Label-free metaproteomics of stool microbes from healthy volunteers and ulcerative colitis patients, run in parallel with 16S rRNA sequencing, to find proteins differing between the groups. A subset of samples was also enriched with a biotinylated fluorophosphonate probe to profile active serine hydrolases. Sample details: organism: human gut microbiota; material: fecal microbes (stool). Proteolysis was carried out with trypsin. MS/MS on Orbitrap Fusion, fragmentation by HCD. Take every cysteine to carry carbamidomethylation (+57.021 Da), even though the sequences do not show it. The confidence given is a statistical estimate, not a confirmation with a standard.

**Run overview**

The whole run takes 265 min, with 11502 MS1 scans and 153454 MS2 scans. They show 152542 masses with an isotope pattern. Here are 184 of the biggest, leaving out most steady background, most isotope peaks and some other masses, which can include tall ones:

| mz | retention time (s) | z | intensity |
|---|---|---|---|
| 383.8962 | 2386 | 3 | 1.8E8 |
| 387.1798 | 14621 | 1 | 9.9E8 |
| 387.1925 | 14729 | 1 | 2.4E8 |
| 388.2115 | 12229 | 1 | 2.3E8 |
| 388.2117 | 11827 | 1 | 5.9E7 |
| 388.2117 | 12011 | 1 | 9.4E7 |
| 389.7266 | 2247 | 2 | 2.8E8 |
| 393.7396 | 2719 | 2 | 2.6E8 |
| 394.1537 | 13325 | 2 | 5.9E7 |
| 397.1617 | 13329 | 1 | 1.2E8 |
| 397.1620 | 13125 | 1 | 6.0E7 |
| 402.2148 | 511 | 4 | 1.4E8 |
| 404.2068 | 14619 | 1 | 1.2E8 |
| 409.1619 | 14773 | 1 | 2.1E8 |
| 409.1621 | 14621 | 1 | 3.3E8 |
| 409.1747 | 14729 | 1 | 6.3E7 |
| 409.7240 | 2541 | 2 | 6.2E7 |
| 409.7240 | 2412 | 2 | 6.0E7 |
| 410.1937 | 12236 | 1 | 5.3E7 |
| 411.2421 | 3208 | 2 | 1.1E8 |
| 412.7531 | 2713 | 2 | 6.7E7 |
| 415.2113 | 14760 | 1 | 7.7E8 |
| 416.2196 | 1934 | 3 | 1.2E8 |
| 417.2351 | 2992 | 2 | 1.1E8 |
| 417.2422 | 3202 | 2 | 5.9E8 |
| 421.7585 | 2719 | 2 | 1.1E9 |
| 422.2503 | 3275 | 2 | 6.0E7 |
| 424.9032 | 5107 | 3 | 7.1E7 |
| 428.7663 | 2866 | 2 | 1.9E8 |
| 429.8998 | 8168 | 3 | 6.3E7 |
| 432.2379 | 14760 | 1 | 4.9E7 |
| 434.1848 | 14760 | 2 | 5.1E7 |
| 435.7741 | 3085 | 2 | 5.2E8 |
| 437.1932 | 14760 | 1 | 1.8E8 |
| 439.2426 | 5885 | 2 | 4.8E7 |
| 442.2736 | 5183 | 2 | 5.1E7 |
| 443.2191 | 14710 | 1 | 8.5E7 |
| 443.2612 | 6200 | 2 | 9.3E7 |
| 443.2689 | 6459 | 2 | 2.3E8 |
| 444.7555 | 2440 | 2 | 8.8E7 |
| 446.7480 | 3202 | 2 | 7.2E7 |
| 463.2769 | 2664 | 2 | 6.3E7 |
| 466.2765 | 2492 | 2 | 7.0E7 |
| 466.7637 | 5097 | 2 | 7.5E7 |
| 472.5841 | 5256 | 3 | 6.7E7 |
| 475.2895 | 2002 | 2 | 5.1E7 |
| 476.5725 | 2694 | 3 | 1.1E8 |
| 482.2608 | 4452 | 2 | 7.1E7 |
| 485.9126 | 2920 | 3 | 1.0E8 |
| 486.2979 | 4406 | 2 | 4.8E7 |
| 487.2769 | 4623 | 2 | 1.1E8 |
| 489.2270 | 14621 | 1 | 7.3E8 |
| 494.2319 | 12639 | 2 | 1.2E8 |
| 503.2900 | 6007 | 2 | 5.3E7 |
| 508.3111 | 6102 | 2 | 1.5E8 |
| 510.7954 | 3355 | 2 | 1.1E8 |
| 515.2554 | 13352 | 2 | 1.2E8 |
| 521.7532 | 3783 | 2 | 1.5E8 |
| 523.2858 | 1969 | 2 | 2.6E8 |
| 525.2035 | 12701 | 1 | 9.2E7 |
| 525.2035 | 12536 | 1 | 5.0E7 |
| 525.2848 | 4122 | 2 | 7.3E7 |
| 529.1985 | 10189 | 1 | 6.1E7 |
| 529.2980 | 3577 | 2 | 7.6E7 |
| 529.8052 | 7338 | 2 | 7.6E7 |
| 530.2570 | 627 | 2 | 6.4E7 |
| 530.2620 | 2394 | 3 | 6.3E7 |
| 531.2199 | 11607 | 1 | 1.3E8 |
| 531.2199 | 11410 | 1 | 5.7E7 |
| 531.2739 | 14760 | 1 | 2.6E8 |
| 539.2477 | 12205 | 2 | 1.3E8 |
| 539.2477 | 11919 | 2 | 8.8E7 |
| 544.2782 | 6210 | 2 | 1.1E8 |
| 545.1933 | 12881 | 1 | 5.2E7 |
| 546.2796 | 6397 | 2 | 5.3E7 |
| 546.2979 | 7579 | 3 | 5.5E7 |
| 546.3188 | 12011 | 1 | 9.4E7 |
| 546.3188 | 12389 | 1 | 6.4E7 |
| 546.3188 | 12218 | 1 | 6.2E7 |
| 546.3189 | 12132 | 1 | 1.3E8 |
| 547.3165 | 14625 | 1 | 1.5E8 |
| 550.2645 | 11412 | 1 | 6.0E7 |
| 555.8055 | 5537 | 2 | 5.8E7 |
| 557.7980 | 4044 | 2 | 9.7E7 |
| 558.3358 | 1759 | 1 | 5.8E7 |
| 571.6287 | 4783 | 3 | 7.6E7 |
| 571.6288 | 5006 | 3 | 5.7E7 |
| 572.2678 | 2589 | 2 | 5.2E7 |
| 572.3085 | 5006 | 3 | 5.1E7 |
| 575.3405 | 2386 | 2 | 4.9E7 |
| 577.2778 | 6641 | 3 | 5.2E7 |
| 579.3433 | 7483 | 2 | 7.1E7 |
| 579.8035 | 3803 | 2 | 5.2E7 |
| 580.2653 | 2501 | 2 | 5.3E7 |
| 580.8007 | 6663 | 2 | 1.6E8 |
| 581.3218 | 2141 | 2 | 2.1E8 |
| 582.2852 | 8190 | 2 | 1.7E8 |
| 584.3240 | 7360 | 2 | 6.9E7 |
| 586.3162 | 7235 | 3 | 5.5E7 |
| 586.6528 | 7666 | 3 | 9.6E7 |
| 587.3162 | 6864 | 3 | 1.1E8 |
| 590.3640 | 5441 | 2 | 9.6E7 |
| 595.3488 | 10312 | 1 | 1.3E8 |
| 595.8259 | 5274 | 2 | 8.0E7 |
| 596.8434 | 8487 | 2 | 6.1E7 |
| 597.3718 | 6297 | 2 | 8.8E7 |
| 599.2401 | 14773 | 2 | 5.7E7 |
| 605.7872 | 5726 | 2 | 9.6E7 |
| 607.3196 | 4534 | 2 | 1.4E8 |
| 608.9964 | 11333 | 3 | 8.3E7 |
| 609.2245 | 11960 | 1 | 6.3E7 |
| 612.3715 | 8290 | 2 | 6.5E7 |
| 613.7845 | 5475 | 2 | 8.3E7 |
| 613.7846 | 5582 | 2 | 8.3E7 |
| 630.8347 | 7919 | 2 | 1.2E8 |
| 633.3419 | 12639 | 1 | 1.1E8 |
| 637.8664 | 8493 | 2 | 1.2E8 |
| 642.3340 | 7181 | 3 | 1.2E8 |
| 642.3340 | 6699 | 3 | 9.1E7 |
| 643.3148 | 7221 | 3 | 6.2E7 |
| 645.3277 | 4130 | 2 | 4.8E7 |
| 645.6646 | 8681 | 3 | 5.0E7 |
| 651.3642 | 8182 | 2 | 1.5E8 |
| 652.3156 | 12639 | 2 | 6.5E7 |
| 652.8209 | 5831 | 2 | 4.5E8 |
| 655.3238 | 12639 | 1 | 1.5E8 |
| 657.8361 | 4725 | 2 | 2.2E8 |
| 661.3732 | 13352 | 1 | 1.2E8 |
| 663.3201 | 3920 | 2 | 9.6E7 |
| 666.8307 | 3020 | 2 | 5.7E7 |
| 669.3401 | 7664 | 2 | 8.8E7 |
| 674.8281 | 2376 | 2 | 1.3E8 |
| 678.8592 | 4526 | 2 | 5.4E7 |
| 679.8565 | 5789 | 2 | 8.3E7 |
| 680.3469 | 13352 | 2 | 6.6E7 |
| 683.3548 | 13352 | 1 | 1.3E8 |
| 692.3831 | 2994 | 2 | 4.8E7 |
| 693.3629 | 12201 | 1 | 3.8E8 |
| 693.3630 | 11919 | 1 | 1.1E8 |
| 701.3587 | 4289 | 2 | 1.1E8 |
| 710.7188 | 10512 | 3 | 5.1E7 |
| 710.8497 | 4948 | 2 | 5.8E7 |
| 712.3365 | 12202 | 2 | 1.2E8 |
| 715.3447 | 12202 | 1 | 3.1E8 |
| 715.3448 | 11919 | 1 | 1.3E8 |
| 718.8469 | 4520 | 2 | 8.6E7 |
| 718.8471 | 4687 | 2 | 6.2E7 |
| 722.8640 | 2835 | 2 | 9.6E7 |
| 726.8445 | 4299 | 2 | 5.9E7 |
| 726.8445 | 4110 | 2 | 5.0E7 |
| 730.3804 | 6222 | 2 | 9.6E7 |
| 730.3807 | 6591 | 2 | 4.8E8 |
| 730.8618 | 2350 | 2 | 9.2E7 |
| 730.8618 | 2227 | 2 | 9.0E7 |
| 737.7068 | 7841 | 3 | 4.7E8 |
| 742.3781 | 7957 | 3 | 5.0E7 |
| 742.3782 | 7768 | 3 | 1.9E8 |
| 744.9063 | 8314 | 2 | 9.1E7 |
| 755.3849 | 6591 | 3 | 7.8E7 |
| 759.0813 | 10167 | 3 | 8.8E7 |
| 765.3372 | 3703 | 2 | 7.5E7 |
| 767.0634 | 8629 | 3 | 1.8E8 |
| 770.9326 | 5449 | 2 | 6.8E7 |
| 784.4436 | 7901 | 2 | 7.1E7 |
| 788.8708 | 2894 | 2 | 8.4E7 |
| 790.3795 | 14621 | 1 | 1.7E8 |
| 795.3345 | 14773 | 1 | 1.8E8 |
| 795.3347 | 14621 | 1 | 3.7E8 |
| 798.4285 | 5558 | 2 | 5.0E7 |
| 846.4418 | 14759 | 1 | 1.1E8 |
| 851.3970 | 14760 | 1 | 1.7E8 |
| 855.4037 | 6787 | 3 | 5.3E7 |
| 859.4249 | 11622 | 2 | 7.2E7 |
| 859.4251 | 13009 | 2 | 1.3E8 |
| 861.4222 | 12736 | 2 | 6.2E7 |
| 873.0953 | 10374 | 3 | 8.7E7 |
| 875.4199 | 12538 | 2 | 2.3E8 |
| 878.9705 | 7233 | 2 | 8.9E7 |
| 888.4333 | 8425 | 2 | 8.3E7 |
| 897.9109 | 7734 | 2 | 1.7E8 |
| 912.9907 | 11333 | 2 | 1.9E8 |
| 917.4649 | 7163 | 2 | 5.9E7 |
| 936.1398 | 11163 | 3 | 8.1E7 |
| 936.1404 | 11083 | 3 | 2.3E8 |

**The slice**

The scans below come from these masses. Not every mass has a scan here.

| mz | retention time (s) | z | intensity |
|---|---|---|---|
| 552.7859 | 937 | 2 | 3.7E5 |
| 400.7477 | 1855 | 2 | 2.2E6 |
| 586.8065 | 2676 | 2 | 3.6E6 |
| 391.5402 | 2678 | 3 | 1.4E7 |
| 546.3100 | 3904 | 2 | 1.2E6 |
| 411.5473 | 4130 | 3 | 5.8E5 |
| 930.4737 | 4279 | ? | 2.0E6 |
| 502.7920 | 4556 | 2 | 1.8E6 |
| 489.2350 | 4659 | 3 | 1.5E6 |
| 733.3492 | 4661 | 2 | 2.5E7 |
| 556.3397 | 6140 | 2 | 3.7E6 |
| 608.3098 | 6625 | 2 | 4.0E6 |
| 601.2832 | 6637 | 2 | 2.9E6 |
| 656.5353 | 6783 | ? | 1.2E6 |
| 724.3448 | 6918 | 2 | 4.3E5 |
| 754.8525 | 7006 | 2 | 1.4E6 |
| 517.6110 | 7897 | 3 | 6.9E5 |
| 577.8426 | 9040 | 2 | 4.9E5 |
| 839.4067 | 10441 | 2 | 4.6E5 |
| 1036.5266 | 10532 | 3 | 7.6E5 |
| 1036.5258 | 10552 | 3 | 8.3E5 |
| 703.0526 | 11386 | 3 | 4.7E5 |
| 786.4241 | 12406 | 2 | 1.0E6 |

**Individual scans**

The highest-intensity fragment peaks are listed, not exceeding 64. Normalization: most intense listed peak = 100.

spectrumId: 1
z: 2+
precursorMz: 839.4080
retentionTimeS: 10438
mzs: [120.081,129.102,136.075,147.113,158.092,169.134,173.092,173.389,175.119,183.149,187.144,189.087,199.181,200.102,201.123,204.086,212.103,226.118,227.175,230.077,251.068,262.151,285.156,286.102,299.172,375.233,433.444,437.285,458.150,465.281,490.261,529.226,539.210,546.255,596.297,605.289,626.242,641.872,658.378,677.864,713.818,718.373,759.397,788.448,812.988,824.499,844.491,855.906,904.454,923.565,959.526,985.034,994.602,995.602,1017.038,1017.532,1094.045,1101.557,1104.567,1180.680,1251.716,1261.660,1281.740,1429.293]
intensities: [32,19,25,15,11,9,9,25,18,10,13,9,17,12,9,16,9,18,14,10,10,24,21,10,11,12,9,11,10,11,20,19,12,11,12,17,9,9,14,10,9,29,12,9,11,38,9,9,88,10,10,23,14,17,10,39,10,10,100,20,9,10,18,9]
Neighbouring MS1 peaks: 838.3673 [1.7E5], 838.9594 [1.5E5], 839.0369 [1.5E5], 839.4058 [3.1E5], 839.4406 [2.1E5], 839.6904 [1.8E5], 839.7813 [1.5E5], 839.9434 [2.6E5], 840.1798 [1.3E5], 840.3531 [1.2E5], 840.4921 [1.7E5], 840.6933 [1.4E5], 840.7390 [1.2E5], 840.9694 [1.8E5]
Explained peaks: 1104.567 -> y9; 904.454 -> y7; 1017.532 -> y8; 718.373 -> y6; 262.151 -> y2; 490.261 -> y4; 175.119 -> y1; 605.289 -> y5; 375.233 -> y3; 158.092 -> y1-17; 458.150 -> b5-17; 286.102 -> b3-18; 189.087 -> b2
First choice: TSDNGVSIWLDDLSR 99%

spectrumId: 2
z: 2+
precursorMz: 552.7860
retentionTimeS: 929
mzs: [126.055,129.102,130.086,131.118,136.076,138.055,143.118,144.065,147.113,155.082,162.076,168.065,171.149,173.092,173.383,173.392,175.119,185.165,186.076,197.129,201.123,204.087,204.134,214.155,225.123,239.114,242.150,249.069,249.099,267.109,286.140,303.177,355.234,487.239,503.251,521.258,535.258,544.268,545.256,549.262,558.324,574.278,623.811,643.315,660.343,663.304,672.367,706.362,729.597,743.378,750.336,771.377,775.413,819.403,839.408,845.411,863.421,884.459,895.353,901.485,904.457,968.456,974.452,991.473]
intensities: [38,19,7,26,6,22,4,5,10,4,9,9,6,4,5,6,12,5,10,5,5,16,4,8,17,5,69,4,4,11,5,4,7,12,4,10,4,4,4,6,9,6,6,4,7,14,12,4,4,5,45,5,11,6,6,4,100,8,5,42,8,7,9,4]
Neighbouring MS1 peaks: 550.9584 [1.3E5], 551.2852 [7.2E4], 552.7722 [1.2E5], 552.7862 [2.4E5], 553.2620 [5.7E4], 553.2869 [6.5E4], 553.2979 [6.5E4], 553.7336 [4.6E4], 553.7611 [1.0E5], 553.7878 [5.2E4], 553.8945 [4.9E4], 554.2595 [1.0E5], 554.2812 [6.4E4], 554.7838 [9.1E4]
Explained peaks: 863.421 -> y6; 242.150 -> b2; 750.336 -> y5; 225.123 -> b2-17; 663.304 -> y4; 487.239 -> y7-18^2; 175.119 -> y1; 974.452 -> y7-17; 214.155 -> a2; 355.234 -> b3; 549.262 -> y3; 201.123 -> int. LS; 991.473 -> y7; 845.411 -> y6-18; 544.268 -> precursor-17^2
First choice: LQLSNGN[+203.0794]R 85% / another sequence or form 15%

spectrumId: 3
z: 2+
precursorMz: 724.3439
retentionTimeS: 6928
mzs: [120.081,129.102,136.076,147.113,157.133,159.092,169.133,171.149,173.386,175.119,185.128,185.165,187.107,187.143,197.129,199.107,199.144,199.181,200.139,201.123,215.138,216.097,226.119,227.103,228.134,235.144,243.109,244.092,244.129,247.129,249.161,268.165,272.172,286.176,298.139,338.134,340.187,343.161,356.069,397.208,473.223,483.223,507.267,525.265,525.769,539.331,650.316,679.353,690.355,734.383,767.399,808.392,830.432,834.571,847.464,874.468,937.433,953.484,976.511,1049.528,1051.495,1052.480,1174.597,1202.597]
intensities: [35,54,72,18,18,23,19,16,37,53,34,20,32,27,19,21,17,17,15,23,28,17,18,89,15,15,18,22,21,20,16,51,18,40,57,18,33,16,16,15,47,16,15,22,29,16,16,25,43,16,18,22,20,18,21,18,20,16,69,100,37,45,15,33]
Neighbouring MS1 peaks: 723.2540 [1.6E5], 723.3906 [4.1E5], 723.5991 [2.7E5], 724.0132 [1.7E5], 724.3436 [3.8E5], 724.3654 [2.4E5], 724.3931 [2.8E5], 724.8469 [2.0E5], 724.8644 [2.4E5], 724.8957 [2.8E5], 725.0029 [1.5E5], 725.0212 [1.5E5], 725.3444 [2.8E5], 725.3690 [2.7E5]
Explained peaks: 298.139 -> b3; 175.119 -> y1; 120.081 -> immonium F; 679.353 -> y6; 808.392 -> y7; 937.433 -> y8; 507.267 -> y4; 397.208 -> b4
First choice: SD[-18.0106]LVNEEATGQFR 50% / S[-18.0106]DLVNEEATGQFR 25% / another sequence or form 25%
Positional isomers that this scan does not fully resolve.

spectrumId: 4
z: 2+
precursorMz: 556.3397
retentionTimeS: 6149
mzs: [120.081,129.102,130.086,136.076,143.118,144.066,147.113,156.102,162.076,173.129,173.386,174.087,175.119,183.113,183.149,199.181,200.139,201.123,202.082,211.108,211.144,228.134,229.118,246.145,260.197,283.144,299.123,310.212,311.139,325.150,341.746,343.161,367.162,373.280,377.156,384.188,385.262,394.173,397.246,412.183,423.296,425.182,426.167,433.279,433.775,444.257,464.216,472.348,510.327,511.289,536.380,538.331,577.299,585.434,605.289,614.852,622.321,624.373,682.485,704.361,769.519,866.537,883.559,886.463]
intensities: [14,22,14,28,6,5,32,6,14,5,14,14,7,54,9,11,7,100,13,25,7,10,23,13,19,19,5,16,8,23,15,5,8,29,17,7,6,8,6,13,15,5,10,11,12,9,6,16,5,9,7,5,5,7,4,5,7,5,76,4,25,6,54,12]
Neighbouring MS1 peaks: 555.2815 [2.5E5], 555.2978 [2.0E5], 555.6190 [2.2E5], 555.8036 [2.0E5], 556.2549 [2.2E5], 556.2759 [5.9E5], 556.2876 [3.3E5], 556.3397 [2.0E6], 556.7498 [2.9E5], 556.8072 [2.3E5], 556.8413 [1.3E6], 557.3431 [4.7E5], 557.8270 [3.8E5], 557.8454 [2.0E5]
Explained peaks: 201.123 -> a2; 682.485 -> y6; 883.559 -> y8; 147.113 -> y1; 373.280 -> y3; 211.108 -> b2-18; 769.519 -> y7; 229.118 -> b2; 325.150 -> b3-18; 129.102 -> y1-18; 260.197 -> y2; 472.348 -> y4; 310.212 -> int. PIV; 341.746 -> y6^2; 423.296 -> int. PIVL; 174.087 -> int. NS-28; 130.086 -> y1-17; 412.183 -> b4-18; 202.082 -> int. NS; 433.775 -> y8-17^2; 433.279 -> y8-18^2; 183.149 -> int. PI-28; 585.434 -> y5; 211.144 -> int. PI; 536.380 -> int. PIVLL; 622.321 -> b6-18; 385.262 -> y7^2; 397.246 -> int. SPIV; 866.537 -> y8-17; 343.161 -> b3
First choice: EVNSPIVLLK 99%

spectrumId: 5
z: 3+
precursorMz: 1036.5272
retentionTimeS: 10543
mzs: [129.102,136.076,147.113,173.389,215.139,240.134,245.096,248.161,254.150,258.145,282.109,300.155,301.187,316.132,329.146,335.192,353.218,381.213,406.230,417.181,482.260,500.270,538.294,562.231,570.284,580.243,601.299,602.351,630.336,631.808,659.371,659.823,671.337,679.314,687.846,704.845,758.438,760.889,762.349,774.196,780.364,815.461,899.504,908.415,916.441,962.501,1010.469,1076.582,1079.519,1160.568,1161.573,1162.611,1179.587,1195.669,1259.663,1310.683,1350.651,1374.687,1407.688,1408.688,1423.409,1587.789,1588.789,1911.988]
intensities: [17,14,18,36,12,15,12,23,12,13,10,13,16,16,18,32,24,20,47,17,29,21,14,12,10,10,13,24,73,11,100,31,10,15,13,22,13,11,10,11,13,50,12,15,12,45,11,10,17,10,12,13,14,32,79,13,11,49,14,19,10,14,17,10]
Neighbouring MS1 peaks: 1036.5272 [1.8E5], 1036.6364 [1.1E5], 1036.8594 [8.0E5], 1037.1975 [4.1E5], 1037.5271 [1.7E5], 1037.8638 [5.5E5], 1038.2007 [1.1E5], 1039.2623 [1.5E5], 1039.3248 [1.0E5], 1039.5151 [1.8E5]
Explained peaks: 659.371 -> y7; 1259.663 -> y13; 630.336 -> y13^2; 815.461 -> y9; 1374.687 -> y14; 406.230 -> y4; 962.501 -> y10; 1195.669 -> y13-64; 335.192 -> y3; 482.260 -> b5-18; 353.218 -> int. VGPV; 602.351 -> y6; 248.161 -> y2; 500.270 -> b5; 381.213 -> b4-18; 1408.688 -> b14 M+1; 329.146 -> int. GGVD; 147.113 -> y1; 129.102 -> y1-18; 417.181 -> int. TPM[+15.9949]A; 1079.519 -> b10; 1588.789 -> y17 M+1; 316.132 -> int. PM[+15.9949]A; 679.314 -> int. PM[+15.9949]ATYV; 240.134 -> int. GVT-18; 1407.688 -> b14; 136.076 -> immonium Y; 538.294 -> y11^2; 1587.789 -> y17; 601.299 -> int. PSIM[+15.9949]GV; 1162.611 -> y12; 258.145 -> int. GVT; 687.846 -> y14^2; 300.155 -> b3; 758.438 -> y8; 916.441 -> b9; 245.096 -> int. PM[+15.9949]; 254.150 -> int. VGP; 215.139 -> a2; 1161.573 -> b11-18 M+1; 580.243 -> int. PM[+15.9949]ATY; 1160.568 -> b11-18; 1911.988 -> y21-18
First choice: ELGVTPM[+15.9949]ATYVTGALGGVDPSIM[+15.9949]GVGPVASTK 99%

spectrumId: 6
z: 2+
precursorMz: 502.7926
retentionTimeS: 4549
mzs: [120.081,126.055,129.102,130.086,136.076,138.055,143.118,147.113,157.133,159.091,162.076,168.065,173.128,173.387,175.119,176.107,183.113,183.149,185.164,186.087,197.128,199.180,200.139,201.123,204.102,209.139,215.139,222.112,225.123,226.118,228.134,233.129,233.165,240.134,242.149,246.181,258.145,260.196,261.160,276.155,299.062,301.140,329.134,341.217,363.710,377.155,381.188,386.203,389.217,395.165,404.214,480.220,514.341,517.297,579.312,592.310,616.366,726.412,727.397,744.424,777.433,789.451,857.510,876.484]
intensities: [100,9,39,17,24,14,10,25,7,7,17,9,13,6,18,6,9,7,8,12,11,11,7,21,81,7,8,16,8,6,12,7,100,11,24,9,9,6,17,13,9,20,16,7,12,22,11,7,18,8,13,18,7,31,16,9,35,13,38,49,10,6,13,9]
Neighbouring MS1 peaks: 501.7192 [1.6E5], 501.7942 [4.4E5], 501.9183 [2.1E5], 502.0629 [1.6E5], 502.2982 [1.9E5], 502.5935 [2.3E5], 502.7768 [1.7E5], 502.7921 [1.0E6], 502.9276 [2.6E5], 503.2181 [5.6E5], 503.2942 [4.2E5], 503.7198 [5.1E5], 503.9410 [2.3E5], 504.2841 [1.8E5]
Explained peaks: 233.165 -> a2; 120.081 -> immonium F; 744.424 -> y6; 129.102 -> y1-18; 727.397 -> y6-17; 616.366 -> y5; 517.297 -> y4; 147.113 -> y1; 242.149 -> int. LQ; 389.217 -> b3; 261.160 -> b2; 130.086 -> y1-17; 857.510 -> y7; 726.412 -> y6-18; 404.214 -> y3; 276.155 -> y2; 228.134 -> int. QV; 363.710 -> y6-18^2; 258.145 -> y2-18; 200.139 -> int. QV-28; 386.203 -> y3-18; 341.217 -> int. LQV
First choice: FLQVLQEK 99%

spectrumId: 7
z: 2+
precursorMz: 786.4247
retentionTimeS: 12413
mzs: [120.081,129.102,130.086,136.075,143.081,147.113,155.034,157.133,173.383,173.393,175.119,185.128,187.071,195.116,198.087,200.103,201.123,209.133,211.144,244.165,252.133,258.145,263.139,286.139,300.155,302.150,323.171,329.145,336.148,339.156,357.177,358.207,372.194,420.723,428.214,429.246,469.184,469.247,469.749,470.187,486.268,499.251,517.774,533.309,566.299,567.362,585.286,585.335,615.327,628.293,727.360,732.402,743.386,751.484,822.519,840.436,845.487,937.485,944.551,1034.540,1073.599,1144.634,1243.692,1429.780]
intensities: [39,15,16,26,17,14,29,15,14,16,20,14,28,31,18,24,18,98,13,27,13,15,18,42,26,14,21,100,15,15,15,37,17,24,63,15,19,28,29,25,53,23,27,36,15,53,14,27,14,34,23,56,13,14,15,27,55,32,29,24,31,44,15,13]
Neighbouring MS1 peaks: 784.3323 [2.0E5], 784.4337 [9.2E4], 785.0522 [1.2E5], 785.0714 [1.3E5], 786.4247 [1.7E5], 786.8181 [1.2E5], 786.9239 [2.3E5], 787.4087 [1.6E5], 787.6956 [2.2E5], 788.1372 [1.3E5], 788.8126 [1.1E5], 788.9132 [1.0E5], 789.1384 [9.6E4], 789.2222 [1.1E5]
Explained peaks: 329.145 -> b3; 428.214 -> b4; 732.402 -> y7; 845.487 -> y8; 486.268 -> y5; 1144.634 -> y11; 286.139 -> int. GEV; 120.081 -> immonium F; 358.207 -> y3; 628.293 -> b6; 1073.599 -> y10; 944.551 -> y9; 187.071 -> int. GE; 585.335 -> y6; 244.165 -> y2; 300.155 -> int. EVA; 200.103 -> b2; 499.251 -> b5; 727.360 -> b7; 143.081 -> b1; 130.086 -> y1-17; 129.102 -> y1-18; 429.246 -> y4; 357.177 -> int. GEVA; 1243.692 -> y12; 147.113 -> y1; 1429.780 -> y14
First choice: [+43.0058]-VGEVAEVIFVGANPK 90%

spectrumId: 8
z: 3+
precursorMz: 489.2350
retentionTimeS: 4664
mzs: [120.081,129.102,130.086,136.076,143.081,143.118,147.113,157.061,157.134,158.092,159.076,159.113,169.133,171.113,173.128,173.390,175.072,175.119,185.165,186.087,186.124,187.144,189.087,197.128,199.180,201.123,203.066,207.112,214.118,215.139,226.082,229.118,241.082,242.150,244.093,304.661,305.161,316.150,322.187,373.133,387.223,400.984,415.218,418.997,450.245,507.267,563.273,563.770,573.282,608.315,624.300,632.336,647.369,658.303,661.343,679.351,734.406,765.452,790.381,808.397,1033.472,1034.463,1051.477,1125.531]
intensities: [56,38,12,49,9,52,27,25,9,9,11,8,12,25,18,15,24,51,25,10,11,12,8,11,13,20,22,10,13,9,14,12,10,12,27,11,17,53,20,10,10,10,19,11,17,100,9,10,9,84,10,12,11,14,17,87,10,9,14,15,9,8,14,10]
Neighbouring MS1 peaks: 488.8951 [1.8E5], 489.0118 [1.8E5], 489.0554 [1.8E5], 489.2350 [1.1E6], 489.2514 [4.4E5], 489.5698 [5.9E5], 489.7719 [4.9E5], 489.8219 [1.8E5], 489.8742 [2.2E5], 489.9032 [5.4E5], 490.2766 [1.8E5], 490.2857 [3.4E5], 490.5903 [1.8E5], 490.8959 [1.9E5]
Explained peaks: 507.267 -> y4; 679.351 -> y6; 608.315 -> y5; 120.081 -> immonium F; 316.150 -> b3; 175.119 -> y1; 244.093 -> int. NE; 175.072 -> a2; 203.066 -> b2; 201.123 -> int. DL-28; 322.187 -> y2; 415.218 -> b4; 661.343 -> y6-18; 305.161 -> y2-17; 450.245 -> y3; 808.397 -> y7; 658.303 -> b6; 226.082 -> int. NE-18; 1051.477 -> y9; 790.381 -> y7-18; 214.118 -> int. VN; 229.118 -> int. DL; 159.076 -> int. TG; 304.661 -> y5^2; 186.124 -> int. VN-28; 387.223 -> a4; 373.133 -> int. NEE; 186.087 -> int. GQ; 158.092 -> y1-17; 1033.472 -> y9-18
First choice: SDLVNEEATGQFR 99%

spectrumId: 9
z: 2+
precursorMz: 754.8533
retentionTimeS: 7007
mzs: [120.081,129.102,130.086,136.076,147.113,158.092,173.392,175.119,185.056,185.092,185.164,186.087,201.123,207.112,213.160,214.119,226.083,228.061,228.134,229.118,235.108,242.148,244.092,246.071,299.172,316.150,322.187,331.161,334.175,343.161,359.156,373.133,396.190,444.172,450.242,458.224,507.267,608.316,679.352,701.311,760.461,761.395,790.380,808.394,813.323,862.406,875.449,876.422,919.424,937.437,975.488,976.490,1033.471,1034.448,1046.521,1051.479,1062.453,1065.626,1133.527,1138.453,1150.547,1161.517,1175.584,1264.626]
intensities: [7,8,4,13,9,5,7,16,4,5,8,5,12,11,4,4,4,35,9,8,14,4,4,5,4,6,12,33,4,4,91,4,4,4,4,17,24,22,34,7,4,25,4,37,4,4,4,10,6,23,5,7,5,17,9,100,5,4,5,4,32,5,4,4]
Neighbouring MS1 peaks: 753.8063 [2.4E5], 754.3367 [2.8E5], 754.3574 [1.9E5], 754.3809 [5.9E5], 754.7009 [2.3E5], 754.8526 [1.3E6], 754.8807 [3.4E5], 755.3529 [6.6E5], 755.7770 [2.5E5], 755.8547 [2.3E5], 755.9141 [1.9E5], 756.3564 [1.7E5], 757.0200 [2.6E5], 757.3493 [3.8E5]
Relative to scan 8, this peptide measures about 43.01 Da heavier. The peaks in common include scan 8's y1, y2, y3, y4, y5, y6, y7 and y9. Shifted by that mass: that scan's b2 to 246.071, b3 to 359.156, b4 to 458.224, b6 to 701.311.
Explained peaks: 1051.479 -> y9; 359.156 -> b3; 808.394 -> y7; 228.061 -> b2-18; 679.352 -> y6; 331.161 -> a3; 1150.547 -> y10; 507.267 -> y4; 937.437 -> y8; 608.316 -> y5; 458.224 -> b4; 1034.448 -> y9-17; 175.119 -> y1; 322.187 -> y2; 201.123 -> int. DL-28; 185.164 -> int. LV-28; 229.118 -> int. DL; 120.081 -> immonium F; 701.311 -> b6; 919.424 -> y8-18; 246.071 -> b2; 1033.471 -> y9-18; 158.092 -> y1-17; 186.087 -> int. GQ; 1133.527 -> y10-17; 244.092 -> int. NE; 213.160 -> int. LV; 813.323 -> b7-17; 790.380 -> y7-18; 214.119 -> int. VN; 343.161 -> int. VNE; 396.190 -> y7-17^2; 444.172 -> int. NEEA; 373.133 -> int. NEE; 450.242 -> y3; 226.083 -> int. NE-18
First choice: [+43.0058]-SDLVNEEATGQFR 90%

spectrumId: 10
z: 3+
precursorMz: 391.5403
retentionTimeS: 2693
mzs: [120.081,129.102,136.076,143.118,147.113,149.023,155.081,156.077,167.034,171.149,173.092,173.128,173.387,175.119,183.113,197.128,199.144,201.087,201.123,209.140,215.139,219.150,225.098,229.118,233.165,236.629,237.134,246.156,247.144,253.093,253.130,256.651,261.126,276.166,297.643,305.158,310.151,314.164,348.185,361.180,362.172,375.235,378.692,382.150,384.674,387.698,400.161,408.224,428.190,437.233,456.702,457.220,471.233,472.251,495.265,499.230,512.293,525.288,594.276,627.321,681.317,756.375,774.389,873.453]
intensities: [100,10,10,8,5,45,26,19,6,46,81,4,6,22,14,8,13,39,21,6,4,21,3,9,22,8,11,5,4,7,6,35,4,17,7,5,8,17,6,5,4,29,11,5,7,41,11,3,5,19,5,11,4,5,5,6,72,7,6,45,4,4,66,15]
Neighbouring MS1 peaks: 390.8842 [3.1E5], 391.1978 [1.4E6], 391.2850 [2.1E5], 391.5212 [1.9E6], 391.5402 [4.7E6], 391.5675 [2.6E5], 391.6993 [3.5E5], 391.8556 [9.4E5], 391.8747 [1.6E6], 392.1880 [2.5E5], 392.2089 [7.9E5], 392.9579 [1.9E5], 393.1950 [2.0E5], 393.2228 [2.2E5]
Explained peaks: 120.081 -> immonium F; 173.092 -> a2; 512.293 -> y4; 774.389 -> y6; 171.149 -> int. VV-28; 627.321 -> y5; 387.698 -> y6^2; 201.087 -> b2; 256.651 -> y4^2; 375.235 -> y3; 175.119 -> y1; 201.123 -> int. VT; 219.150 -> int. VF-28; 437.233 -> y7^2; 314.164 -> y5^2; 276.166 -> y2; 873.453 -> y7; 183.113 -> int. VT-18; 199.144 -> int. VV; 378.692 -> y6-18^2; 237.134 -> int. HV; 400.161 -> int. FDH; 229.118 -> int. EV; 253.093 -> int. DH; 209.140 -> int. HV-28; 499.230 -> int. VFDH; 305.158 -> y5-18^2; 495.265 -> y4-17; 247.144 -> int. VF; 173.128 -> int. VT-28; 756.375 -> y6-18; 362.172 -> int. VFD; 225.098 -> int. DH-28
First choice: AEVVFDHVTR 99%

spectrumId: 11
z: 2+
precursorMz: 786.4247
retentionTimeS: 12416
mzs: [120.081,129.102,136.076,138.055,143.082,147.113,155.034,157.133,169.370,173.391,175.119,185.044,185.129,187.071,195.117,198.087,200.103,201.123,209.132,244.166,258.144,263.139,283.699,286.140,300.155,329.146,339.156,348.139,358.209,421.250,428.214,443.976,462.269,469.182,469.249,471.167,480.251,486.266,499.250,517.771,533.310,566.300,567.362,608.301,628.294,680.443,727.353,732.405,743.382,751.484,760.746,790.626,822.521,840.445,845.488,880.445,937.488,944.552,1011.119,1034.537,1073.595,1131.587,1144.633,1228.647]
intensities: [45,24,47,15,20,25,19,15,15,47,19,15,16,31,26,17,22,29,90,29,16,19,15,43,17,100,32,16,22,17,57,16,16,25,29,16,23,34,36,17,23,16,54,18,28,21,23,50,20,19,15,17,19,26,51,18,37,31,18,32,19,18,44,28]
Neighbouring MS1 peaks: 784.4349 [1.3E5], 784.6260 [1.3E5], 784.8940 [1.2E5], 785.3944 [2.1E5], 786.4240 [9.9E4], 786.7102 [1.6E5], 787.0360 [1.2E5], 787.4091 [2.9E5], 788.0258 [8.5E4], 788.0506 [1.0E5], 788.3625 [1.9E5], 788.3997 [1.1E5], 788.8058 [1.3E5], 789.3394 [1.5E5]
The same precursor as scan 7 and at about the same time. The peaks in common include scan 7's y2, y3, y5, y7, y8, y9, y10 and y11.
Explained peaks: 329.146 -> b3; 428.214 -> b4; 845.488 -> y8; 732.405 -> y7; 120.081 -> immonium F; 1144.633 -> y11; 286.140 -> int. GEV; 499.250 -> b5; 486.266 -> y5; 944.552 -> y9; 244.166 -> y2; 628.294 -> b6; 840.445 -> b8; 147.113 -> y1; 129.102 -> y1-18; 727.353 -> b7; 358.209 -> y3; 200.103 -> b2; 143.082 -> b1; 1073.595 -> y10; 300.155 -> int. EVA
First choice: [+43.0058]-VGEVAEVIFVGANPK 90%

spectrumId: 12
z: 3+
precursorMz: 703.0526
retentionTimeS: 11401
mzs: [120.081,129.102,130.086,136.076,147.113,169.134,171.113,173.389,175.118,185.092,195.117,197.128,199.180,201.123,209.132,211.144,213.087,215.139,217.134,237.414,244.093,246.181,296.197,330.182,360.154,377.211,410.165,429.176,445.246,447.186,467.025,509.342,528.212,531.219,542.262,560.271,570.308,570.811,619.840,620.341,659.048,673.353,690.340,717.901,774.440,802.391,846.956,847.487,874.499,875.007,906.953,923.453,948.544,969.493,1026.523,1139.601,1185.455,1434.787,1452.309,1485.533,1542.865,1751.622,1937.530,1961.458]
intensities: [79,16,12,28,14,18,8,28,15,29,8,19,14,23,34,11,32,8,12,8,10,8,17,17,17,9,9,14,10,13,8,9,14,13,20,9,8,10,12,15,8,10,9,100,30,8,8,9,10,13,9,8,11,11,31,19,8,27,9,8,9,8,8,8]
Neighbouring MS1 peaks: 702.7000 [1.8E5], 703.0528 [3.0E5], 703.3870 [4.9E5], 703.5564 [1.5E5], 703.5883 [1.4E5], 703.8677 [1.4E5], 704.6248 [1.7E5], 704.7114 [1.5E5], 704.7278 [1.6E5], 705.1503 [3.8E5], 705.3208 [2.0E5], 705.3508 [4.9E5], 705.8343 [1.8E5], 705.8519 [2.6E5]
Explained peaks: 717.901 -> y14^2; 120.081 -> immonium F; 213.087 -> b2; 1026.523 -> y10; 774.440 -> y15^2; 185.092 -> a2; 1434.787 -> y14; 201.123 -> int. SL; 542.262 -> b5-18; 1139.601 -> y11; 197.128 -> int. PV; 169.134 -> int. PV-28; 296.197 -> int. PVV; 360.154 -> b3; 129.102 -> y1-18; 620.341 -> y12^2 M+1; 429.176 -> b4-18; 147.113 -> y1; 447.186 -> b4; 875.007 -> y17^2 M+1; 130.086 -> y1-17; 619.840 -> y12^2; 969.493 -> y9; 211.144 -> int. IP; 570.811 -> y11^2 M+1; 874.499 -> y17^2; 673.353 -> b6; 445.246 -> int. PFSL; 560.271 -> b5; 570.308 -> y11^2; 246.181 -> y2; 171.113 -> int. LG
First choice: DPFSLIPVVLGHEGTGEIVK 99%

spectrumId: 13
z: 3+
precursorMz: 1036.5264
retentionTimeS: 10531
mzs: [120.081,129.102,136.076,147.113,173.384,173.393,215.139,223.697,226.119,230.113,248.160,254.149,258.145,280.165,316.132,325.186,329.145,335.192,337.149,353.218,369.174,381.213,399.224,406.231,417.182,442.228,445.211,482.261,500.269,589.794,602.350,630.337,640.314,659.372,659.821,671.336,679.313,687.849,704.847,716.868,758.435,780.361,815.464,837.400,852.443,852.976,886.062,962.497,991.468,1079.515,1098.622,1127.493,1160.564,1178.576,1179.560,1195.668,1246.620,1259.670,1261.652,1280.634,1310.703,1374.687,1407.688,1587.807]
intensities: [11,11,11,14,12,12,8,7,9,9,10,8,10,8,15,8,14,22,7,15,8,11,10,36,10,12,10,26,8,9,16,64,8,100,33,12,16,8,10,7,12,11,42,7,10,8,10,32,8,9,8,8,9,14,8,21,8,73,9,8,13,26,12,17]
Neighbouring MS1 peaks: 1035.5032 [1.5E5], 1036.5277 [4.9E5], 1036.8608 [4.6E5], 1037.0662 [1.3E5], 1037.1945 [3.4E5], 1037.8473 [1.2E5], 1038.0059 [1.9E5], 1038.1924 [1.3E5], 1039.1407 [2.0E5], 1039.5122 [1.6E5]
The same precursor as scan 5 and at about the same time. Shared peaks include that scan's y8, y9, y10, y13, y13^2, y14, y14^2 and y17.
Explained peaks: 659.372 -> y7; 1259.670 -> y13; 630.337 -> y13^2; 815.464 -> y9; 406.231 -> y4; 962.497 -> y10; 1374.687 -> y14; 482.261 -> b5-18; 335.192 -> y3; 1195.668 -> y13-64; 1587.807 -> y17; 602.350 -> y6; 679.313 -> int. PM[+15.9949]ATYV; 353.218 -> int. VGPV; 316.132 -> int. PM[+15.9949]A; 329.145 -> int. GGVD; 147.113 -> y1; 1178.576 -> b11; 1310.703 -> y14-64; 758.435 -> y8; 1407.688 -> b14; 381.213 -> b4-18; 129.102 -> y1-18; 136.076 -> immonium Y; 248.160 -> y2; 258.145 -> int. GVT; 445.211 -> int. VTPM[+15.9949]; 852.443 -> b9-64; 417.182 -> int. TPM[+15.9949]A; 399.224 -> b4; 1160.564 -> b11-18; 230.113 -> int. TGA; 1079.515 -> b10; 687.849 -> y14^2; 325.186 -> int. GPVA; 1098.622 -> y12-64; 500.269 -> b5; 369.174 -> int. GVDP; 215.139 -> a2; 254.149 -> int. VGP
First choice: ELGVTPM[+15.9949]ATYVTGALGGVDPSIM[+15.9949]GVGPVASTK 99%

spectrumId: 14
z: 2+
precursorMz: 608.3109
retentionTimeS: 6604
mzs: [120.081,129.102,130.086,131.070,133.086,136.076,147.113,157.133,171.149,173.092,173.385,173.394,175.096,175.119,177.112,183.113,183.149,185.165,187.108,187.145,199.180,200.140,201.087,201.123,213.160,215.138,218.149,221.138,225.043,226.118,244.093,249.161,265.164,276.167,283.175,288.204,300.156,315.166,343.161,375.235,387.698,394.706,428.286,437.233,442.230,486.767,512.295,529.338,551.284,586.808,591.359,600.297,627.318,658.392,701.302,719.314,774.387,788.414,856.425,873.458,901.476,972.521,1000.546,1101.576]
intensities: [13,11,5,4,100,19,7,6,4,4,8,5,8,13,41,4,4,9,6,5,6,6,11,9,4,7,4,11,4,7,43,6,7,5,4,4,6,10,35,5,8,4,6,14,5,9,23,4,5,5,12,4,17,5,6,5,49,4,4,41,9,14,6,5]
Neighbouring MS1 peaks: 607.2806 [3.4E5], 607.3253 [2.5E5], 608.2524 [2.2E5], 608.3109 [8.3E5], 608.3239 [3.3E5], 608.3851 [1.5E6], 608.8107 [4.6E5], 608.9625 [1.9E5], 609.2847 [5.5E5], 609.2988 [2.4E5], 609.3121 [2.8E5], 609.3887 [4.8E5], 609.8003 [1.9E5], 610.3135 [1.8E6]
Compared with scan 10, the neutral mass is about 43.01 Da heavier. Shared peaks include scan 10's y2, y3, y4, y5, y6, y6^2, y7 and y7^2. Moved by the same mass: that scan's b2 to 244.093.
Explained peaks: 774.387 -> y6; 244.093 -> b2; 873.458 -> y7; 343.161 -> b3; 512.295 -> y4; 627.318 -> y5; 437.233 -> y7^2; 972.521 -> y8; 120.081 -> immonium F; 175.119 -> y1; 315.166 -> a3; 201.123 -> int. VT; 486.767 -> y8^2; 387.698 -> y6^2; 551.284 -> y9^2; 1101.576 -> y9; 276.167 -> y2; 375.235 -> y3; 442.230 -> b4; 856.425 -> y7-17; 183.113 -> int. VT-18
First choice: [+43.0058]-AEVVFDHVTR 85% / another sequence or form 15%

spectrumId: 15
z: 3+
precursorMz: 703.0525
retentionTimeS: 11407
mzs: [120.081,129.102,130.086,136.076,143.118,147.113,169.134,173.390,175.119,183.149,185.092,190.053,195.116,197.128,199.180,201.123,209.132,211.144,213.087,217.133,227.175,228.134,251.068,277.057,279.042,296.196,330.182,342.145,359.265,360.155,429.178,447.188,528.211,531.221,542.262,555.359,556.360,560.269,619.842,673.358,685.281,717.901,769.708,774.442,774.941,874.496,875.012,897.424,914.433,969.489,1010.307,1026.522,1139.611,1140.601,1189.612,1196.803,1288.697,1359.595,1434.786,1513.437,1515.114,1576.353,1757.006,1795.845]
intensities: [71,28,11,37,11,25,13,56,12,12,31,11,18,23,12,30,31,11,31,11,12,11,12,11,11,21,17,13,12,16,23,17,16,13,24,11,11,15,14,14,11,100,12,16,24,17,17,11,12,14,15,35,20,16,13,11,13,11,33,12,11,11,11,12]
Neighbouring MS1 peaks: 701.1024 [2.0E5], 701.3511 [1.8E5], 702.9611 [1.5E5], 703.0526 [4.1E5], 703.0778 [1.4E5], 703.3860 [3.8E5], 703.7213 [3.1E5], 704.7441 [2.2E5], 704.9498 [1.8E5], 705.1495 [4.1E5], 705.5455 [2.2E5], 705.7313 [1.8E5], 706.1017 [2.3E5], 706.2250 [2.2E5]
The same precursor as scan 12 and at about the same time. Shared peaks include scan 12's y1, y10, y11, y12^2, y14, y14^2, y15^2 and y17^2.
Explained peaks: 717.901 -> y14^2; 120.081 -> immonium F; 1026.522 -> y10; 1434.786 -> y14; 185.092 -> a2; 213.087 -> b2; 201.123 -> int. SL; 129.102 -> y1-18; 147.113 -> y1; 774.941 -> y15^2 M+1; 542.262 -> b5-18; 429.178 -> b4-18; 197.128 -> int. PV; 296.196 -> int. PVV; 1139.611 -> y11; 447.188 -> b4; 874.496 -> y17^2; 774.442 -> y15^2; 360.155 -> b3; 560.269 -> b5; 673.358 -> b6; 619.842 -> y12^2; 342.145 -> b3-18; 169.134 -> int. PV-28; 199.180 -> int. LI-28; 227.175 -> int. LI; 183.149 -> int. IP-28; 359.265 -> y3; 130.086 -> y1-17; 211.144 -> int. IP
First choice: DPFSLIPVVLGHEGTGEIVK 99%

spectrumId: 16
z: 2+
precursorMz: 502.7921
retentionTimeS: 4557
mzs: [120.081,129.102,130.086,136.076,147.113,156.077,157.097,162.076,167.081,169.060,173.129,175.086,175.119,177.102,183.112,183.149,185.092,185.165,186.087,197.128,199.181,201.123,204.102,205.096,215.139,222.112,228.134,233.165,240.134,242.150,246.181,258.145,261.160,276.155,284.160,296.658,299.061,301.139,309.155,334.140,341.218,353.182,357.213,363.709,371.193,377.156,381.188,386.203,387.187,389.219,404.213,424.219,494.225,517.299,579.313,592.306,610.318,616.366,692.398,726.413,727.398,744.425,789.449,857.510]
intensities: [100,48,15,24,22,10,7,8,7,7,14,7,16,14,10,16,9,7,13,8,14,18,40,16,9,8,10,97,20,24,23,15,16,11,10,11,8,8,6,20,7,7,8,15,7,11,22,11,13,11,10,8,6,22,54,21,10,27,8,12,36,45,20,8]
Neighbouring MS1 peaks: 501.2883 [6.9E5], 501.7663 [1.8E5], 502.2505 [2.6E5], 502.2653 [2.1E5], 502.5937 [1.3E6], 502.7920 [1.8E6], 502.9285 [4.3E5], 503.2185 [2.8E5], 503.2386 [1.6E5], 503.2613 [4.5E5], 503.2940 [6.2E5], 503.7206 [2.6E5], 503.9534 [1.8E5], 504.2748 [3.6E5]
The same precursor as scan 6 and at about the same time. Recurring here: that scan's b3, y1, y2, y3, y4, y5, y6 and y7.
Explained peaks: 120.081 -> immonium F; 233.165 -> a2; 129.102 -> y1-18; 744.425 -> y6; 727.398 -> y6-17; 616.366 -> y5; 242.150 -> int. LQ; 517.299 -> y4; 147.113 -> y1; 261.160 -> b2; 258.145 -> y2-18; 130.086 -> y1-17; 363.709 -> y6-18^2; 387.187 -> y3-17; 726.413 -> y6-18; 389.219 -> b3; 386.203 -> y3-18; 276.155 -> y2; 404.213 -> y3; 228.134 -> int. QV; 857.510 -> y7; 341.218 -> int. LQV; 353.182 -> int. LQE-18; 371.193 -> int. LQE
First choice: FLQVLQEK 99%

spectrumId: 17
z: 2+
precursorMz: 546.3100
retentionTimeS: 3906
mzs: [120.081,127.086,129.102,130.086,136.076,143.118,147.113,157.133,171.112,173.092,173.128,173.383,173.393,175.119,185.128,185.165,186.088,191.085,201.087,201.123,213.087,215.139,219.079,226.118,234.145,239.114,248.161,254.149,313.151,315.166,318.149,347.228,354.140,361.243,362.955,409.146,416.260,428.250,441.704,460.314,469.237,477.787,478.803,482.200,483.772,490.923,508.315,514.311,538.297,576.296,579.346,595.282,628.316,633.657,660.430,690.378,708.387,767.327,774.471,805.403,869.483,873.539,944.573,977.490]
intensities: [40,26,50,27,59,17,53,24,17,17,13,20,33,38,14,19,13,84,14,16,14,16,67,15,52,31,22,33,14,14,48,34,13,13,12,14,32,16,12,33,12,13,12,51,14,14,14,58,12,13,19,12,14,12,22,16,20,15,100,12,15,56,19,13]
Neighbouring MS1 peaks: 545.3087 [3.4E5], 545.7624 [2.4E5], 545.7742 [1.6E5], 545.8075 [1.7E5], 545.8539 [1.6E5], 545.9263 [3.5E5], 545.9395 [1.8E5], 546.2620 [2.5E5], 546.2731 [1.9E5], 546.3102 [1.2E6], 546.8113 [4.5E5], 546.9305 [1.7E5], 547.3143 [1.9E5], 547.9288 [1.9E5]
Explained peaks: 774.471 -> y7; 191.085 -> a2; 219.079 -> b2; 514.311 -> precursor-64^2; 873.539 -> y8; 147.113 -> y1; 234.145 -> y2; 129.102 -> y1-18; 318.149 -> b3; 347.228 -> y3; 460.314 -> y4; 254.149 -> b3-64; 130.086 -> y1-17; 660.430 -> y6; 944.573 -> y9; 428.250 -> int. NSIL; 315.166 -> int. NSI
First choice: M[+15.9949]AVNSILLSK 99%

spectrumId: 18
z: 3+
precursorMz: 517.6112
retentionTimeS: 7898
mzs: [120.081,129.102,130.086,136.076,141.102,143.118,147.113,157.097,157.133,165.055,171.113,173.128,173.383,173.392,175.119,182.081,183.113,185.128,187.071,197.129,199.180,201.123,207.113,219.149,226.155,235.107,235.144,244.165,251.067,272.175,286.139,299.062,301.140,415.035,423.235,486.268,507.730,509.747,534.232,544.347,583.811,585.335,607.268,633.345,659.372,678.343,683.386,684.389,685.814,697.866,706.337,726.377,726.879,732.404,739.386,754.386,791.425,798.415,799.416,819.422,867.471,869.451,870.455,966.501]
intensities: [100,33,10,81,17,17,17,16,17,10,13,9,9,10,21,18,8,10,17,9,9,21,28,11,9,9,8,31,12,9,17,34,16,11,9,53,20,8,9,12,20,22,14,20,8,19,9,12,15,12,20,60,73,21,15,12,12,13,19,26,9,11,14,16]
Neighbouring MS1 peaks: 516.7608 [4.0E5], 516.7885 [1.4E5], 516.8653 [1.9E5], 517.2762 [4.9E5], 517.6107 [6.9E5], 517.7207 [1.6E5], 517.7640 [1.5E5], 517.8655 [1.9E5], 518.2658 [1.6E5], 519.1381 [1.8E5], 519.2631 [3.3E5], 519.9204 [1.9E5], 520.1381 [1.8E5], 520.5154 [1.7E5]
Compared with scan 7, this peptide measures about 21.02 Da lighter. Recurring here: that scan's y1, y2, y5, y6 and y7. Shifted by that mass: scan 7's b6 to 607.268, b7 to 706.337.
Explained peaks: 120.081 -> immonium F; 726.879 -> y14^2 M+1; 726.377 -> y14^2; 486.268 -> y5; 129.102 -> a2; 244.165 -> y2; 819.422 -> b8; 585.335 -> y6; 732.404 -> y7; 706.337 -> b7; 633.345 -> y12^2; 583.811 -> y11^2; 678.343 -> a7; 147.113 -> y1; 143.118 -> int. VA-28; 187.071 -> int. GE; 286.139 -> b3; 157.097 -> b2; 607.268 -> b6; 171.113 -> int. VA; 697.866 -> y13^2; 791.425 -> a8; 130.086 -> y1-17; 226.155 -> y2-18
First choice: VGEVAEVIFVGANPK plus a sodium ion in place of a proton (+21.982 Da), site not determined 90%

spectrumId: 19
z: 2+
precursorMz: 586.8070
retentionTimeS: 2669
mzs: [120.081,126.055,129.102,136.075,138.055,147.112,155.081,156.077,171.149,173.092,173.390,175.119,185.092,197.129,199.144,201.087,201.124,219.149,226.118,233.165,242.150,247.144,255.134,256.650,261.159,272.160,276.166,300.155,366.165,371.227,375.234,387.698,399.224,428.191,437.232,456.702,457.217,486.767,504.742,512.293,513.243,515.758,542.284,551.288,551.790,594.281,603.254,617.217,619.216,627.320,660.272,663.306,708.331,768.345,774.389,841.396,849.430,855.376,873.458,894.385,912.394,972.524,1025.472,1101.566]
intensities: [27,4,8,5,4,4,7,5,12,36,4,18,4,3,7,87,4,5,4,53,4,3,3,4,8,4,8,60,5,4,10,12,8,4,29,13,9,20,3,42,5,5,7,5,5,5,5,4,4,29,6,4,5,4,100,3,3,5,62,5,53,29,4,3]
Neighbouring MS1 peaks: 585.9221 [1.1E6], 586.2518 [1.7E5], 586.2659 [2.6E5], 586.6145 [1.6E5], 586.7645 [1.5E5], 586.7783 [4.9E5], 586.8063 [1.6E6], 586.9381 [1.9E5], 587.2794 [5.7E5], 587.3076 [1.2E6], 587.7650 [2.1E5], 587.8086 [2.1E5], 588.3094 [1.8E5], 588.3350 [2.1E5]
Same neutral mass as scan 10, in a different charge state and at about the same time. Shared peaks include scan 10's y2, y3, y4, y5, y6, y6^2, y7 and y7^2.
Explained peaks: 774.389 -> y6; 201.087 -> b2; 873.458 -> y7; 300.155 -> b3; 512.293 -> y4; 173.092 -> a2; 437.232 -> y7^2; 627.320 -> y5; 972.524 -> y8; 120.081 -> immonium F; 486.767 -> y8^2; 175.119 -> y1; 387.698 -> y6^2; 171.149 -> int. VV-28; 375.234 -> y3; 276.166 -> y2; 399.224 -> b4; 199.144 -> int. VV; 542.284 -> y9-18^2; 551.790 -> y9^2 M+1; 219.149 -> int. VF-28; 551.288 -> y9^2; 201.124 -> int. VT; 371.227 -> a4; 272.160 -> a3; 247.144 -> int. VF; 1101.566 -> y9
First choice: AEVVFDHVTR 99%

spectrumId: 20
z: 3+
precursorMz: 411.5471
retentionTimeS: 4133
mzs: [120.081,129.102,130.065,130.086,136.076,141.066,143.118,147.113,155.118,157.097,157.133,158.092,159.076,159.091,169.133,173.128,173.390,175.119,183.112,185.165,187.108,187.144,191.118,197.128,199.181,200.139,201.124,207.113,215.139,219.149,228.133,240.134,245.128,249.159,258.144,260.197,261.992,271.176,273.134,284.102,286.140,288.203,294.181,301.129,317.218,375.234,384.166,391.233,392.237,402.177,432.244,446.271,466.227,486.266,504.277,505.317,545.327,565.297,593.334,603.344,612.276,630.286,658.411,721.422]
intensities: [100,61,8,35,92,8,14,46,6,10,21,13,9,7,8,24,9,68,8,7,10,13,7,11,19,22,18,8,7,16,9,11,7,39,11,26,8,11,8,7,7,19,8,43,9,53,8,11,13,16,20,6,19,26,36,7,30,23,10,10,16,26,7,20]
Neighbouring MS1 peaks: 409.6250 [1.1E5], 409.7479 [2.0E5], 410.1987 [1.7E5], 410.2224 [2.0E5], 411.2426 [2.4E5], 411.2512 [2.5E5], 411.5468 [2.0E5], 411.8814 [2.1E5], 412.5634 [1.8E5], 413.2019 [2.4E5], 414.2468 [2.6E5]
Explained peaks: 136.076 -> immonium Y; 175.119 -> y1; 375.234 -> y3; 301.129 -> b2; 504.277 -> y4; 630.286 -> b5; 486.266 -> y4-18; 288.203 -> y2; 612.276 -> b5-18; 402.177 -> b3; 158.092 -> y1-17; 271.176 -> y2-17; 603.344 -> y5; 384.166 -> b3-18; 273.134 -> a2
First choice: YHTIDVESLR 98%

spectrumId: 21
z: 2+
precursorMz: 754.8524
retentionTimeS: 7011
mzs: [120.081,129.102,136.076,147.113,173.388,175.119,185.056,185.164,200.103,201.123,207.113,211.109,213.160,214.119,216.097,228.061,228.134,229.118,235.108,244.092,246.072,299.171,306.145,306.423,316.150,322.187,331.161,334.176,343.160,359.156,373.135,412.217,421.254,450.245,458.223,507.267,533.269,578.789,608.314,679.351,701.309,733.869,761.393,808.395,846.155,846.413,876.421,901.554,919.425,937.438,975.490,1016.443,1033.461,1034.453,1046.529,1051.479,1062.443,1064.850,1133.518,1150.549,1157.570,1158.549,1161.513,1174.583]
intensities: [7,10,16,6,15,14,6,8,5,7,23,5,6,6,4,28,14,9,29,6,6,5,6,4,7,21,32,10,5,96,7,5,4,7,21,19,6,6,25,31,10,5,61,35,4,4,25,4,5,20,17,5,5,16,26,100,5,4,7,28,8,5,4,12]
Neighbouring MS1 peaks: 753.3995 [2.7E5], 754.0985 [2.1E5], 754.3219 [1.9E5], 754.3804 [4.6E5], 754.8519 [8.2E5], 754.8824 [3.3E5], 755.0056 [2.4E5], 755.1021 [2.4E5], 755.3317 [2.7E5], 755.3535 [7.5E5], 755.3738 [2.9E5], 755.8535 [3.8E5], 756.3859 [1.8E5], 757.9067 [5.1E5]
The same precursor as scan 9 and at about the same time. The peaks in common include scan 9's y3, y4, y5, y6, y7, y8, y9 and y10.
Explained peaks: 1051.479 -> y9; 359.156 -> b3; 808.395 -> y7; 331.161 -> a3; 679.351 -> y6; 1150.549 -> y10; 228.061 -> b2-18; 608.314 -> y5; 458.223 -> b4; 322.187 -> y2; 937.438 -> y8; 507.267 -> y4; 1034.453 -> y9-17; 175.119 -> y1; 701.309 -> b6; 229.118 -> int. DL; 185.164 -> int. LV-28; 201.123 -> int. DL-28; 120.081 -> immonium F; 373.135 -> int. NEE; 1133.518 -> y10-17; 450.245 -> y3; 214.119 -> int. VN; 244.092 -> int. NE; 213.160 -> int. LV; 246.072 -> b2; 343.160 -> int. VNE; 1033.461 -> y9-18; 919.425 -> y8-18; 216.097 -> int. NE-28
First choice: [+43.0058]-SDLVNEEATGQFR 90%

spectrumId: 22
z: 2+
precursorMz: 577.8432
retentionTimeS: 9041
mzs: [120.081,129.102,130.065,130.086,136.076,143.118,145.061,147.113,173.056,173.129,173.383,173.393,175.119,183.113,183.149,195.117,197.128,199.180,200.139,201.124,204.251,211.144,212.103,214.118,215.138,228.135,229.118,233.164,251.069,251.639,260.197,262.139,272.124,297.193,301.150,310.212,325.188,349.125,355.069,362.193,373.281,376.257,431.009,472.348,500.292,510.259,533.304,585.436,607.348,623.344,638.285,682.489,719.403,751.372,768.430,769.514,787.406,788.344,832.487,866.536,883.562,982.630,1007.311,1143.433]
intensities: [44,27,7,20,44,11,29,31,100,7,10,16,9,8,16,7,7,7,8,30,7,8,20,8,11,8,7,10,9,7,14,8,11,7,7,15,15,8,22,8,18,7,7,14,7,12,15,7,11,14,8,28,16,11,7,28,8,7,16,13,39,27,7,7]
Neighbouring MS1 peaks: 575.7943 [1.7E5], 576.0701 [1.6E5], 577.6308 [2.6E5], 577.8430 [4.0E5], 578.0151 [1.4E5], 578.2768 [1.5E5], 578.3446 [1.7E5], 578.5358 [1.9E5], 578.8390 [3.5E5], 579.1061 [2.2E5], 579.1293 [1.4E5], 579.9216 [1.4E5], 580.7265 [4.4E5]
Compared with scan 4, the neutral mass is about 43.01 Da heavier. The peaks in common include that scan's y1, y2, y3, y4, y5, y6, y7 and y8. Shifted by that mass: scan 4's b2 to 272.124.
Explained peaks: 173.056 -> b1; 883.562 -> y8; 147.113 -> y1; 145.061 -> a1; 682.489 -> y6; 769.514 -> y7; 129.102 -> y1-18; 982.630 -> y9; 130.086 -> y1-17; 373.281 -> y3; 310.212 -> int. PIV; 260.197 -> y2; 472.348 -> y4; 866.536 -> y8-17; 272.124 -> b2; 585.436 -> y5; 376.257 -> y7-18^2; 301.150 -> int. VNS
First choice: [+43.0058]-EVNSPIVLLK 90%

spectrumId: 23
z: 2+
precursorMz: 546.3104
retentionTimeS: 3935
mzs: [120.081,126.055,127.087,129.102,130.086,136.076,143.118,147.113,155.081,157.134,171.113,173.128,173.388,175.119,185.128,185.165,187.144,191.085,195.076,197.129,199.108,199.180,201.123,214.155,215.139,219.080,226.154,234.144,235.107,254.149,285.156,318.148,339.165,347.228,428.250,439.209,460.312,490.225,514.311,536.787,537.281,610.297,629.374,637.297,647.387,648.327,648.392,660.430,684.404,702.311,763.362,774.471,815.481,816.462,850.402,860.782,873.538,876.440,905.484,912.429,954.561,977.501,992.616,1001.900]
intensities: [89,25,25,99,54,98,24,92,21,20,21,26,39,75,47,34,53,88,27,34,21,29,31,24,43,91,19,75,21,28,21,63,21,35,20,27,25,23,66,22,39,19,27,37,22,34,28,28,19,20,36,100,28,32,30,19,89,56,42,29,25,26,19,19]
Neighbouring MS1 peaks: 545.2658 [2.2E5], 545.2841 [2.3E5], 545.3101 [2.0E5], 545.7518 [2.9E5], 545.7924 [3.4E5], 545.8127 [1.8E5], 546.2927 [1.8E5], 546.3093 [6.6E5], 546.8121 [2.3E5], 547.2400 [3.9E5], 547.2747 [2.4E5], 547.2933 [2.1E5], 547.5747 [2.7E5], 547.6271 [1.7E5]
Same precursor as scan 17 and at about the same time. The peaks in common include scan 17's b3, y1, y2, y3, y4, y6, y7 and y8.
Explained peaks: 774.471 -> y7; 129.102 -> y1-18; 147.113 -> y1; 219.080 -> b2; 873.538 -> y8; 191.085 -> a2; 234.144 -> y2; 514.311 -> precursor-64^2; 318.148 -> b3; 130.086 -> y1-17; 347.228 -> y3; 254.149 -> b3-64; 660.430 -> y6; 460.312 -> y4; 155.081 -> b2-64; 285.156 -> int. AVN; 428.250 -> int. NSIL
First choice: M[+15.9949]AVNSILLSK 99%

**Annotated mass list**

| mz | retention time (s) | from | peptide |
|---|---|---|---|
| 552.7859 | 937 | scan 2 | LQLSNGN[+203.0794]R |
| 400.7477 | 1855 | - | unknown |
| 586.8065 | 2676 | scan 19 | AEVVFDHVTR |
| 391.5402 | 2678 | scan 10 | AEVVFDHVTR |
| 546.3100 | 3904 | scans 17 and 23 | M[+15.9949]AVNSILLSK |
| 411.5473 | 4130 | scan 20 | YHTIDVESLR |
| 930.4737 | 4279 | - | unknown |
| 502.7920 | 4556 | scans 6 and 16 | FLQVLQEK |
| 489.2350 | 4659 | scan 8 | SDLVNEEATGQFR |
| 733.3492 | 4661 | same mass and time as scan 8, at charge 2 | SDLVNEEATGQFR |
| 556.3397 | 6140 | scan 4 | EVNSPIVLLK |
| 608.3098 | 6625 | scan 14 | [+43.0058]-AEVVFDHVTR |
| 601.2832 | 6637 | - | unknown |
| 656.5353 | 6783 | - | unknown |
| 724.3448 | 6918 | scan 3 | SD[-18.0106]LVNEEATGQFR (only a guess) |
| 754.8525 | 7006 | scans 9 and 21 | [+43.0058]-SDLVNEEATGQFR |
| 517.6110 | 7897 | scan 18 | VGEVAEVIFVGANPK with a sodium ion in place of a proton (+21.982 Da) (unlocalised) |
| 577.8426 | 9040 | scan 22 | [+43.0058]-EVNSPIVLLK |
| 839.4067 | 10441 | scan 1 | TSDNGVSIWLDDLSR |
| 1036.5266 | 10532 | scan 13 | ELGVTPM[+15.9949]ATYVTGALGGVDPSIM[+15.9949]GVGPVASTK |
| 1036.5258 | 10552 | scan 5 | ELGVTPM[+15.9949]ATYVTGALGGVDPSIM[+15.9949]GVGPVASTK |
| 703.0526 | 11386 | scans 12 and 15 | DPFSLIPVVLGHEGTGEIVK |
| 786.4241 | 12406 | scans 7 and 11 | [+43.0058]-VGEVAEVIFVGANPK |